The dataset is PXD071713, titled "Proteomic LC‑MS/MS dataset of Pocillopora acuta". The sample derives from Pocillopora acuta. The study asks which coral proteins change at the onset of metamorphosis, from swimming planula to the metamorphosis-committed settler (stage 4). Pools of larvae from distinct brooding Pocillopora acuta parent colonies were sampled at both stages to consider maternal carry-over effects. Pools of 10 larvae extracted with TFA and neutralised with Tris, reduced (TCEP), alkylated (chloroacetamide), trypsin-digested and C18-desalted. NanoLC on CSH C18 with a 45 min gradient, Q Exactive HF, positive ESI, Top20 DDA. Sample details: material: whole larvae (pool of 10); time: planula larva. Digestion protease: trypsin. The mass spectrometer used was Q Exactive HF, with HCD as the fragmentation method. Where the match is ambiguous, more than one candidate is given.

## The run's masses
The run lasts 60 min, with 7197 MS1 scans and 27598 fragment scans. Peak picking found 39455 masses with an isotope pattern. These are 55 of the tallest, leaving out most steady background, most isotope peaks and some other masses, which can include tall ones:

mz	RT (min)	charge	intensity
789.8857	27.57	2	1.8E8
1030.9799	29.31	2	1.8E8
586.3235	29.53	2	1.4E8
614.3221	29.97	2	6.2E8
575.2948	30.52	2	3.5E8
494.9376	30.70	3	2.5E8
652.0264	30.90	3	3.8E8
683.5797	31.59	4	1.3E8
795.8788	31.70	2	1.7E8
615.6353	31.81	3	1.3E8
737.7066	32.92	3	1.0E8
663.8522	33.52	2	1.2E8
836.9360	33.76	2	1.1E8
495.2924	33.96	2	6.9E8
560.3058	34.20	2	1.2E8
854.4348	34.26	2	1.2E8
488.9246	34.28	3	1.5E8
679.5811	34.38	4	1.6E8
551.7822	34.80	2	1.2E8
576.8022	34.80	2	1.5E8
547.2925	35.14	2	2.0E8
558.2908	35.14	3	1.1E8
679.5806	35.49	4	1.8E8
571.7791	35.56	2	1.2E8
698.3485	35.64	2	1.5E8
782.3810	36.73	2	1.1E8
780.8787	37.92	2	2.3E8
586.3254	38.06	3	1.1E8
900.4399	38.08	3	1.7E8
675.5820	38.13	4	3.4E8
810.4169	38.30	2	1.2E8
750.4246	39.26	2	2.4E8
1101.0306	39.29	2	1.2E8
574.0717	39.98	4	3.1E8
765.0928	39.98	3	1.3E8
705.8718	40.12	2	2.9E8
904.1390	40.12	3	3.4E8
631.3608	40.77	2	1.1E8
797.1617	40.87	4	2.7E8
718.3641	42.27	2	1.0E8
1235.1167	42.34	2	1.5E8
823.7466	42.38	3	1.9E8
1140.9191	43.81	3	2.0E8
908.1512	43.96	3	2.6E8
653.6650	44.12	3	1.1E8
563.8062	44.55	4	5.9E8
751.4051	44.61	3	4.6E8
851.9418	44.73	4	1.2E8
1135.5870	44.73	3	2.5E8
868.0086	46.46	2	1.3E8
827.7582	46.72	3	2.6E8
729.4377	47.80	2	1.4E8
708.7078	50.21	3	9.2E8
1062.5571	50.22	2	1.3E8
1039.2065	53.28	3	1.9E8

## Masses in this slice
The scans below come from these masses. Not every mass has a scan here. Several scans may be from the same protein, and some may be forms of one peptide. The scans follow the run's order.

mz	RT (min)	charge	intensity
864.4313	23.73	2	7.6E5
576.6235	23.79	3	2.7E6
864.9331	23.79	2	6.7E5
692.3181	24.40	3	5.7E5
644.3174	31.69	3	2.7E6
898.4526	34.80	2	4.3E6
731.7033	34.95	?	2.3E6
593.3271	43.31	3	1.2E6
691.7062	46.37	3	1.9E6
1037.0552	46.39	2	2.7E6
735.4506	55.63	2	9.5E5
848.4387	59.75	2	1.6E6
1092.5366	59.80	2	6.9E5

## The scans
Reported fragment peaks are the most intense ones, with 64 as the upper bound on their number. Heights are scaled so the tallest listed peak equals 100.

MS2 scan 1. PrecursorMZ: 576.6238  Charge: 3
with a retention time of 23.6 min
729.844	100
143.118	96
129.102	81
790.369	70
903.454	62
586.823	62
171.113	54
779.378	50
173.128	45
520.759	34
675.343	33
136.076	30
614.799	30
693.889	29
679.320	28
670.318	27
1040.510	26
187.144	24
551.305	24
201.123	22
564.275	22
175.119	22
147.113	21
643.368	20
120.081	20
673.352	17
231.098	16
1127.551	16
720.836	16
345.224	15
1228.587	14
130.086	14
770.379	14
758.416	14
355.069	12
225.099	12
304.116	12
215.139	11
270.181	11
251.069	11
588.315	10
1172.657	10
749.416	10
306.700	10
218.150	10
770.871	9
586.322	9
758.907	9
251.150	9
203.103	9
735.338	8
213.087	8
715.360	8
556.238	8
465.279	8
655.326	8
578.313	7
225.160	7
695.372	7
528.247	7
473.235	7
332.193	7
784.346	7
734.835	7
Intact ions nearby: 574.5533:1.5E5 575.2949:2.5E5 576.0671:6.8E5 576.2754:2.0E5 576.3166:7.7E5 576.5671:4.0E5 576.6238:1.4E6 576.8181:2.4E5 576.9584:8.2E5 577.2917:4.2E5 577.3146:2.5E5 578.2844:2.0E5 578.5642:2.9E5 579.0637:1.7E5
Identified fragments: 175.119 = y_1 +R | 345.224 = y_3 +GI | 588.315 = y_5 +NE | 675.343 = y_6 +S | 790.369 = y_7 +D | 903.454 = y_8 +L | 1040.510 = y_9 +H | 520.759 = y_9^2 | 1127.551 = y_10 +S | 564.275 = y_10^2 | 1228.587 = y_11 +T | 614.799 = y_11^2 | 679.320 = y_12^2 +E | 729.844 = y_13^2 +T | 779.378 = y_14^2 +V | 171.113 = b_2 +GL | 270.181 = b_3 +V | 720.836 = b_14^2 | 670.318 = y_12-H2O^2 | 770.379 = y_14-H2O^2 | 770.871 = y_14-NH3^2 | 143.118 = a_2 | 173.128 = internal VT-CO | 201.123 = internal VT | 203.103 = internal TE-CO | 213.087 = internal TE-H2O | 225.099 = internal SH | 231.098 = internal TE | 251.150 = internal HL
Candidates, best first:
* GLVTETSHLDSNEGIR, 99%
Protein: Citrate synthase (pdam_00005771, A0A3M6UV35, Pocillopora damicornis)

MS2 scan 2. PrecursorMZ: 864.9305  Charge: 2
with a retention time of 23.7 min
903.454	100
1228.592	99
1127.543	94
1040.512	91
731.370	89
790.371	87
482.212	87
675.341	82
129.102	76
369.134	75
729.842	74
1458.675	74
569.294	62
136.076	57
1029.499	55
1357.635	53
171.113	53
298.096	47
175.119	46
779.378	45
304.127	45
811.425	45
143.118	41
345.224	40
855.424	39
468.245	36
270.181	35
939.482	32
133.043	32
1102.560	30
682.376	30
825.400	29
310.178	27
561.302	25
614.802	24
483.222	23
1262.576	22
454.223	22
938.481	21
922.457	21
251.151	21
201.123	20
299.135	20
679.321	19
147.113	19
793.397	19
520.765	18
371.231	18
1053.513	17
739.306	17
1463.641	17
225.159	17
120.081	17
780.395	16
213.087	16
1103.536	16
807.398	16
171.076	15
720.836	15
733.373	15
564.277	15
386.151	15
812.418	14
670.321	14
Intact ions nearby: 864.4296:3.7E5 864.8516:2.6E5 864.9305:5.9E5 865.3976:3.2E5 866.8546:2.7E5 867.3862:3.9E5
Identified fragments: 175.119 = y_1 +R | 345.224 = y_3 +GI | 675.341 = y_6 +SNE | 790.371 = y_7 +D | 903.454 = y_8 +L | 1040.512 = y_9 +H | 1127.543 = y_10 +S | 564.277 = y_10^2 | 1228.592 = y_11 +T | 614.802 = y_11^2 | 1357.635 = y_12 +E | 679.321 = y_12^2 | 1458.675 = y_13 +T | 729.842 = y_13^2 | 779.378 = y_14^2 +V | 171.113 = b_2 +GL | 270.181 = b_3 +V | 371.231 = b_4 +T | 1053.513 = b_10 | 720.836 = b_14^2 | 670.321 = y_12-H2O^2 | 807.398 = b_8-H2O | 143.118 = a_2 | 855.424 = precursor-H2O^2 | 201.123 = internal VT | 251.151 = internal HL
Candidates, best first:
* GLVTETSHLDSNEGIR at M+1, 99%
Protein: Citrate synthase (pdam_00005771, A0A3M6UV35, Pocillopora damicornis)

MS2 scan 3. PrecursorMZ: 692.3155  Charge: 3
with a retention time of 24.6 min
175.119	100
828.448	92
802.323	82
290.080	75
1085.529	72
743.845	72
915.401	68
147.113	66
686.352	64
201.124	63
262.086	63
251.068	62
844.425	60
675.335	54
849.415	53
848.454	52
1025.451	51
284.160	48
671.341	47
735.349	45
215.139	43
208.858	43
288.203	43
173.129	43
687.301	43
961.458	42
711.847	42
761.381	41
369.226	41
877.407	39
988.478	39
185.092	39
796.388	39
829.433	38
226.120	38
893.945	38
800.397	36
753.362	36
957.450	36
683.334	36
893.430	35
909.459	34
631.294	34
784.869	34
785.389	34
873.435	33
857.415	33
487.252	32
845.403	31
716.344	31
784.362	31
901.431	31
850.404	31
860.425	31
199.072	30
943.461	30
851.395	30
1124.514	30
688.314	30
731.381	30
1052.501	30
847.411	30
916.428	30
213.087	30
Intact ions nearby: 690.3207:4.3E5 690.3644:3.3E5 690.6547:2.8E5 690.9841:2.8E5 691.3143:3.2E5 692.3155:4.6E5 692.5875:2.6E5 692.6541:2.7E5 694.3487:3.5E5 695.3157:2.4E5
Identified fragments: 175.119 = y_1 +R | 288.203 = y_2 +L | 1025.451 = y_9 | 1124.514 = y_10 +V | 631.294 = y_11^2 +H | 743.845 = y_13^2 +PQ | 800.397 = y_14^2 +L | 893.430 = y_16^2 +VS | 290.080 = b_2 +C[Carbamidomethyl]E | 847.411 = y_8-CH4SO | 961.458 = y_9-CH4SO | 711.847 = y_13-CH4SO^2 | 262.086 = a_2
Candidates, best first:
* C[Carbamidomethyl]EVSLPQHVNSAAC[Carbamidomethyl]M[Oxidation]SLR, 90%
Protein: Lipoxygenase domain-containing protein (pdam_00004231, A0A3M6UG86, Pocillopora damicornis)

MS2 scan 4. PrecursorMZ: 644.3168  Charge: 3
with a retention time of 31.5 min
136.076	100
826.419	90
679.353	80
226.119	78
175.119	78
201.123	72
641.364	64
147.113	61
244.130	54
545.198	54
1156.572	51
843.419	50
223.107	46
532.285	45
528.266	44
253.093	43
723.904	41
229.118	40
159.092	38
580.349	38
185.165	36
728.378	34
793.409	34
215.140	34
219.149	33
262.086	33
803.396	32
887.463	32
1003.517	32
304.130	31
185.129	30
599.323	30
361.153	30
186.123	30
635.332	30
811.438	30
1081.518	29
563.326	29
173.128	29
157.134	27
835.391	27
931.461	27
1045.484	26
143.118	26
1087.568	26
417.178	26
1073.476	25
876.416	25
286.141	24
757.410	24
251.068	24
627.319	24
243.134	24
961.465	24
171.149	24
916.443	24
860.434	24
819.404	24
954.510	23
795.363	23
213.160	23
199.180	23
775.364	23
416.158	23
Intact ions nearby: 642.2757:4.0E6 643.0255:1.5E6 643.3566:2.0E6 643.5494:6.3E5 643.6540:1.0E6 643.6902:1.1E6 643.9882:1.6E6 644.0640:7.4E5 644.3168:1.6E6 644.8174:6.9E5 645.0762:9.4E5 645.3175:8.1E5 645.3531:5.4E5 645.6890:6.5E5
Identified fragments: 175.119 = y_1 +R | 532.285 = y_4 +TQQ | 679.353 = y_5 +F | 826.419 = y_6 +F | 954.510 = y_7 +K | 1156.572 = y_9 +SD | 635.332 = y_10^2 +I | 728.378 = y_11^2 +W | 843.419 = y_13^2 +TE | 244.130 = b_2 +DK | 226.119 = b_2-H2O | 417.178 = internal TEW | 159.092 = imm(W)
Candidates, best first:
* DKTEWISDKFFTQQR at M+2, 90%
Protein: Lipoxygenase domain-containing protein (pdam_00004231, A0A3M6UG86, Pocillopora damicornis)

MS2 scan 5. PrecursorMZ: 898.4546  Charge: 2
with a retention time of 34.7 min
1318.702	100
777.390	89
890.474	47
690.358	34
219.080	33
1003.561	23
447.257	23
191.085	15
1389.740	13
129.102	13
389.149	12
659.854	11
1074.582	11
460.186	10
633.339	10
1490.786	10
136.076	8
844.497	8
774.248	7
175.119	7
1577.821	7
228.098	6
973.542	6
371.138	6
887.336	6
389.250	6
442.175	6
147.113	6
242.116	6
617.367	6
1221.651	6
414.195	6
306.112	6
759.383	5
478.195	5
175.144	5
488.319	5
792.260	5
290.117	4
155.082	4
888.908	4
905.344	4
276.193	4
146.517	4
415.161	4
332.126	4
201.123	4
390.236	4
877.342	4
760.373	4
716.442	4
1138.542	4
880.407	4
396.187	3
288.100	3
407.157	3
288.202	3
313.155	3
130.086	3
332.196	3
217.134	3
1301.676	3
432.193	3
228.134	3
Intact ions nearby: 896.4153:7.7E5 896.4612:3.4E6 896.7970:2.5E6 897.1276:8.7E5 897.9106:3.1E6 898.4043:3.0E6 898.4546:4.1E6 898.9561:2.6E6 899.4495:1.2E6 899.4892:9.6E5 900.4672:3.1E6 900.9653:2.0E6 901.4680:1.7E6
Identified fragments: 175.119 = y_1 +R | 288.202 = y_2 +L | 389.250 = y_3 +T | 488.319 = y_4 +V | 617.367 = y_5 +E | 844.497 = y_7 +QV | 973.542 = y_8 +E | 1074.582 = y_9 +T | 1221.651 = y_10 +F | 1318.702 = y_11 +P | 659.854 = y_11^2 | 1389.740 = y_12 +A | 1490.786 = y_13 +T | 1577.821 = y_14 +S | 219.080 = b_2 +M[Oxidation]A | 306.112 = b_3 +S | 407.157 = b_4 +T | 478.195 = b_5 +A | 1301.676 = y_11-NH3 | 155.082 = b_2-CH4SO | 288.100 = b_3-H2O | 389.149 = b_4-H2O | 460.186 = b_5-H2O | 191.085 = a_2 | 201.123 = internal VT | 228.134 = internal QV
Candidates, best first:
* M[Oxidation]ASTAPFTEQVEVTLR, 90%
Protein: Carbonyl reductase 1 (pdam_00012660, A0A3M6U197, Pocillopora damicornis)

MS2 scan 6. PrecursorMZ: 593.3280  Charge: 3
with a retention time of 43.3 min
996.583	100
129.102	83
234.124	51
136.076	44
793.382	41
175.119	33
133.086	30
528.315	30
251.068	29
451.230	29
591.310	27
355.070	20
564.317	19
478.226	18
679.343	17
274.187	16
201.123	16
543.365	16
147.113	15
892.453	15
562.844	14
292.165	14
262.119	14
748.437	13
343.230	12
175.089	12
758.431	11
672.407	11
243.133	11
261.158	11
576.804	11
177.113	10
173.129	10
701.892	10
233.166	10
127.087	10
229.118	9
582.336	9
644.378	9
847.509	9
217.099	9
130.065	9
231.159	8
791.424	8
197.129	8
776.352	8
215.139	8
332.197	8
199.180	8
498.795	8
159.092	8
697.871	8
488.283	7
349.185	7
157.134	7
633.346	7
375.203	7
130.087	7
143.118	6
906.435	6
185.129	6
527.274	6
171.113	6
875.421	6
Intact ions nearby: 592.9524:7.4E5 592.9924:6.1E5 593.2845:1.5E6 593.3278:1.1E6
Identified fragments: 175.119 = y_1 +R | 543.365 = y_5 | 672.407 = y_6 +E | 996.583 = y_9 +PNL | 498.795 = y_9^2 | 562.844 = y_10^2 +K | 644.378 = y_11^2 +Y | 701.892 = y_12^2 +D | 758.431 = y_13^2 +L | 262.119 = b_2 +NF | 375.203 = b_3 +L | 234.124 = a_2 | 136.076 = imm(Y)
Candidates, best first:
* NFLDYKPNLEALLAR at M+1, 99%
Protein: COMM domain-containing protein 3 (PMEA_00023538, A0AAU9XHC2, Pocillopora meandrina)

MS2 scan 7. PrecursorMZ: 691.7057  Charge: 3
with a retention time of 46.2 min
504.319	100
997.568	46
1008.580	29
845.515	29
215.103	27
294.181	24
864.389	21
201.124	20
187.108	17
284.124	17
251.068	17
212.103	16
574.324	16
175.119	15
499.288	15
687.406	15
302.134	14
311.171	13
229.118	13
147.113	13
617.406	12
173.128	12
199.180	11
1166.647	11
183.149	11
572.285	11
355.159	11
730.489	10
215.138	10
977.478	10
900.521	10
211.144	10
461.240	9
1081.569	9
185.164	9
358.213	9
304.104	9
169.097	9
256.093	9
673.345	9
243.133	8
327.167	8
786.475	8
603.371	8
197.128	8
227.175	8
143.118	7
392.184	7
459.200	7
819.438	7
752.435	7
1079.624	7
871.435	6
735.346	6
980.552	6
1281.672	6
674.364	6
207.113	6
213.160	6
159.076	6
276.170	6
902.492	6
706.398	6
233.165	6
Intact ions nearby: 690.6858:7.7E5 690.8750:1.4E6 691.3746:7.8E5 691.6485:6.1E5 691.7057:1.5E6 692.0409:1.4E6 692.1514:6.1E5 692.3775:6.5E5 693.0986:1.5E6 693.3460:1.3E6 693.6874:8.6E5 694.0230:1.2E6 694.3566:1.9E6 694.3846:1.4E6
Identified fragments: 147.113 = y_1 +K | 461.240 = y_4 +EQG | 574.324 = y_5 +L | 687.406 = y_6 +L | 786.475 = y_7 +V | 900.521 = y_8 +N | 997.568 = y_9 +P | 499.288 = y_9^2 | 459.200 = b_4 | 572.285 = b_5 +L | 735.346 = b_6 +Y | 864.389 = b_7 +E | 977.478 = b_8 +I | 187.108 = y_2-NH3 | 980.552 = y_9-NH3 | 1079.624 = y_10-NH3 | 311.171 = internal VPN
Candidates, best first:
* LC[Carbamidomethyl]GQLYEIVPNVLLEQGK, 99%
Protein: Citrate synthase (pdam_00005771, A0A3M6UV35, Pocillopora damicornis)

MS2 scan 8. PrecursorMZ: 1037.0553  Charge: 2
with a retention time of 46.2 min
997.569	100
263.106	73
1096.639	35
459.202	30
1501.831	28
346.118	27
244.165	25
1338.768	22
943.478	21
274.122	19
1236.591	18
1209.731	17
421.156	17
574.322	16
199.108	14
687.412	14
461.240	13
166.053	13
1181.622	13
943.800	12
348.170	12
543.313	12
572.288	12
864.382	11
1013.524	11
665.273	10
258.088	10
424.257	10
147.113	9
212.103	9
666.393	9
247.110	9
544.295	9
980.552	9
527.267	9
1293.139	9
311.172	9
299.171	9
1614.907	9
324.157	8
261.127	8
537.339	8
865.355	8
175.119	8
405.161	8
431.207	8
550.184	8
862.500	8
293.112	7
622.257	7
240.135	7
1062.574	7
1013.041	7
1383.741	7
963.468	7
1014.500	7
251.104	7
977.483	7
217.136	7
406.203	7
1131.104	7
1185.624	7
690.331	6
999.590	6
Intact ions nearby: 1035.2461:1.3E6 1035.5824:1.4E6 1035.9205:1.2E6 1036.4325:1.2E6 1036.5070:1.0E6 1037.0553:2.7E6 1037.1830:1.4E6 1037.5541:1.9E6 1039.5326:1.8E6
Same neutral mass as scan 7, in a different charge state and at about the same time. The peaks in common include that scan's b_5, b_7, b_8, y_1, y_4, y_5, y_6 and y_9.
Identified fragments: 147.113 = y_1 +K | 461.240 = y_4 +EQG | 574.322 = y_5 +L | 687.412 = y_6 +L | 997.569 = y_9 +PNV | 1096.639 = y_10 +V | 1209.731 = y_11 +I | 1338.768 = y_12 +E | 1501.831 = y_13 +Y | 1614.907 = y_14 +L | 274.122 = b_2 +LC[Carbamidomethyl] | 459.202 = b_4 +GQ | 572.288 = b_5 +L | 864.382 = b_7 +YE | 977.483 = b_8 +I | 980.552 = y_9-NH3 | 431.207 = a_4 | 544.295 = a_5 | 299.171 = internal GQL | 311.172 = internal VPN | 346.118 = internal C[Carbamidomethyl]GQ | 424.257 = internal IVPN | 537.339 = internal PNVLL
Candidates, best first:
* LC[Carbamidomethyl]GQLYEIVPNVLLEQGK, 99%
Protein: Citrate synthase (pdam_00005771, A0A3M6UV35, Pocillopora damicornis)

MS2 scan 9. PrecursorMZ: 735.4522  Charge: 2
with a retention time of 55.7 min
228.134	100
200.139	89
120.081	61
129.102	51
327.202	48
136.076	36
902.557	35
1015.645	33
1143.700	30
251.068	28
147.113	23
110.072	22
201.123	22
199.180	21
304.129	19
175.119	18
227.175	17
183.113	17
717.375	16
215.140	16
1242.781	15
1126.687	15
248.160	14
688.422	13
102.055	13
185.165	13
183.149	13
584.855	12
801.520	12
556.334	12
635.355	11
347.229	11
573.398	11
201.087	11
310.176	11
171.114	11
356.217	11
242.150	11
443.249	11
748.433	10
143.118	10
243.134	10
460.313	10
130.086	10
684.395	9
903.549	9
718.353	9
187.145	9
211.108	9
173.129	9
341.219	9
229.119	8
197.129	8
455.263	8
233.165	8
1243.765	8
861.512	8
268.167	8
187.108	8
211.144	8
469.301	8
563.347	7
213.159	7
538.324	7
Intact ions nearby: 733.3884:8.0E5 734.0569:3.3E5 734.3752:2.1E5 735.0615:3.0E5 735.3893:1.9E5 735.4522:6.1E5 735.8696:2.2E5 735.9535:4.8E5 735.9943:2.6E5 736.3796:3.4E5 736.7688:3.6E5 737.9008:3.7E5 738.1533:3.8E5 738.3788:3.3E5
Identified fragments: 147.113 = y_1 +K | 248.160 = y_2 +T | 347.229 = y_3 +V | 460.313 = y_4 +L | 573.398 = y_5 +I | 688.422 = y_6 +D | 801.520 = y_7 +L | 902.557 = y_8 +T | 1015.645 = y_9 +I | 1143.700 = y_10 +Q | 1242.781 = y_11 +V | 228.134 = b_2 +NL | 327.202 = b_3 +V | 455.263 = b_4 +Q | 129.102 = y_1-H2O | 130.086 = y_1-NH3 | 1126.687 = y_10-NH3 | 563.347 = y_10-H2O^2 | 211.108 = b_2-NH3 | 310.176 = b_3-NH3 | 200.139 = a_2 | 173.129 = internal VT-CO | 183.113 = internal VT-H2O | 185.165 = internal LV-CO | 187.145 = internal IT-CO | 197.129 = internal IT-H2O | 199.180 = internal IL-CO | 201.123 = internal VT | 213.159 = internal LV | 215.140 = internal IT | 227.175 = internal IL | 229.119 = internal LD | 242.150 = internal QI | 341.219 = internal LVQ | 443.249 = internal ITLD
Candidates, best first:
* NLVQITLDILVTK, 99%
Protein: COMM domain-containing protein 3 (PMEA_00023538, A0AAU9XHC2, Pocillopora meandrina)

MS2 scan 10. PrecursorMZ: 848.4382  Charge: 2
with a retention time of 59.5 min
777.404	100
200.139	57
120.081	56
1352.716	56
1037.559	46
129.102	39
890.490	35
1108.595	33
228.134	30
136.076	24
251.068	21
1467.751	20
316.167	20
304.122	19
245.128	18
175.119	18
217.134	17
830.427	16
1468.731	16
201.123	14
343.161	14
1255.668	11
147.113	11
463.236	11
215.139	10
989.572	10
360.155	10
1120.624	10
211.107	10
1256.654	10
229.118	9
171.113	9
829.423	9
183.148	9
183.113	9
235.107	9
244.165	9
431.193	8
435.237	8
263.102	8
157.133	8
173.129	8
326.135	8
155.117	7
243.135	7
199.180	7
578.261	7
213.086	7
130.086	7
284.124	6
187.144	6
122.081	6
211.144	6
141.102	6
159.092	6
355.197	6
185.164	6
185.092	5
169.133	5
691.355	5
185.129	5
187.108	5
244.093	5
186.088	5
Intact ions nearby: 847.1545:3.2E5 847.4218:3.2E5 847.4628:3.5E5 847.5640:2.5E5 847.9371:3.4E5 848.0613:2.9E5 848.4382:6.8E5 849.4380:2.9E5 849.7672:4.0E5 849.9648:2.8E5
Identified fragments: 175.119 = y_1 +R | 777.404 = y_7 | 890.490 = y_8 +L | 1037.559 = y_9 +F | 1108.595 = y_10 +A | 1255.668 = y_11 +F | 1352.716 = y_12 +P | 1467.751 = y_13 +D | 228.134 = b_2 +NI | 343.161 = b_3 +D | 211.107 = b_2-NH3 | 326.135 = b_3-NH3 | 200.139 = a_2 | 183.148 = internal LP-CO | 185.092 = internal DP-CO | 201.123 = internal ID-CO | 211.144 = internal LP | 213.086 = internal DP | 217.134 = internal PF-CO | 229.118 = internal ID | 245.128 = internal PF | 316.167 = internal PFA | 360.155 = internal DPF | 431.193 = internal DPFA | 463.236 = internal PFAF | 120.081 = imm(F)
Candidates, best first:
* NIDPFAFLPFGFGPR at M+1, 99%
Protein: DAGKc domain-containing protein (pdam_00004959, A0A3M6UVJ5, Pocillopora damicornis)

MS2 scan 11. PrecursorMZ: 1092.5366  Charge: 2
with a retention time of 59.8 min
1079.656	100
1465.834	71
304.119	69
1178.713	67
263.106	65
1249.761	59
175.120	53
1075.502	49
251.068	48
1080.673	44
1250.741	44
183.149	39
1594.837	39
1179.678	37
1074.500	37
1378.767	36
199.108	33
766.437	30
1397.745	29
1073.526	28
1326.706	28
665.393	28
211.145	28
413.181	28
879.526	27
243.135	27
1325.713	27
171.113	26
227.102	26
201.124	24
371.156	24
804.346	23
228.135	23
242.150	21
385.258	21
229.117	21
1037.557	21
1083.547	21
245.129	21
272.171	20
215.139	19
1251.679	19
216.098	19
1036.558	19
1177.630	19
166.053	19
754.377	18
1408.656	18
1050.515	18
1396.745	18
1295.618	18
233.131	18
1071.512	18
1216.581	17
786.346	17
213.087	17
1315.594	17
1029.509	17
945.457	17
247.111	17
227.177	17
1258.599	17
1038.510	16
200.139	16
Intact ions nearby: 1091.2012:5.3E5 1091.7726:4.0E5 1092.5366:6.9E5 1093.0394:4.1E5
Identified fragments: 175.120 = y_1 +R | 665.393 = y_5 | 766.437 = y_6 +T | 879.526 = y_7 +L | 1079.656 = y_9 +SL | 1178.713 = y_10 +V | 1249.761 = y_11 +A | 1378.767 = y_12 +E | 1465.834 = y_13 +S | 1594.837 = y_14 +E | 1083.547 = precursor-H2O^2
Candidates, best first:
* GSDDSQESEAVSLLTYLLTR, 99%
Protein: DAGKc domain-containing protein (pdam_00004959, A0A3M6UVJ5, Pocillopora damicornis)

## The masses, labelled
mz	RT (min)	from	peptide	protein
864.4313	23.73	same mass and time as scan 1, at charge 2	GLVTETSHLDSNEGIR	Citrate synthase (A0A3M6UV35)
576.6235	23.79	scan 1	GLVTETSHLDSNEGIR	Citrate synthase (A0A3M6UV35)
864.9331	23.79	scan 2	GLVTETSHLDSNEGIR at M+1	Citrate synthase (A0A3M6UV35)
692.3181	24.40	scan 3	C[Carbamidomethyl]EVSLPQHVNSAAC[Carbamidomethyl]M[Oxidation]SLR	Lipoxygenase domain-containing protein (A0A3M6UG86)
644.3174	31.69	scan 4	DKTEWISDKFFTQQR at M+2	Lipoxygenase domain-containing protein (A0A3M6UG86)
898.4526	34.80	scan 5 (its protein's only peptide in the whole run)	M[Oxidation]ASTAPFTEQVEVTLR	Carbonyl reductase 1 (A0A3M6U197) (rests on one peptide)
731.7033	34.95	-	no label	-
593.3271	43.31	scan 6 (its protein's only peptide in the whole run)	NFLDYKPNLEALLAR at M+1	COMM domain-containing protein 3 (A0AAU9XHC2) (rests on one peptide)
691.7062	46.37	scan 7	LC[Carbamidomethyl]GQLYEIVPNVLLEQGK	Citrate synthase (A0A3M6UV35)
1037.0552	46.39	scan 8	LC[Carbamidomethyl]GQLYEIVPNVLLEQGK	Citrate synthase (A0A3M6UV35)
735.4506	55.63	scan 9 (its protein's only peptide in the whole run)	NLVQITLDILVTK	COMM domain-containing protein 3 (A0AAU9XHC2) (rests on one peptide)
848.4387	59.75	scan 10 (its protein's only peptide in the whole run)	NIDPFAFLPFGFGPR at M+1	DAGKc domain-containing protein (A0A3M6UVJ5) (rests on one peptide)
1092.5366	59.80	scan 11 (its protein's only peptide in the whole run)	GSDDSQESEAVSLLTYLLTR	DAGKc domain-containing protein (A0A3M6UVJ5) (rests on one peptide)

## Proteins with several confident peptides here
- Scans 1, 2, 7 and 8: 2 peptides of Citrate synthase (pdam_00005771, A0A3M6UV35, Pocillopora damicornis). These scans cover residues 85-100 and 337-354 of its 425 residues.
- Scans 3 and 4: 2 peptides of Lipoxygenase domain-containing protein (pdam_00004231, A0A3M6UG86, Pocillopora damicornis). These scans cover residues 26-43 and 153-167 of its 586 residues.
- Scans 6 and 9: 2 peptides of COMM domain-containing protein 3 (PMEA_00023538, A0AAU9XHC2, Pocillopora meandrina). These scans cover residues 27-39 and 103-117 of its 195 residues.
- Scans 10 and 11: 2 peptides of DAGKc domain-containing protein (pdam_00004959, A0A3M6UVJ5, Pocillopora damicornis). These scans cover residues 789-808 and 953-967 of its 1005 residues.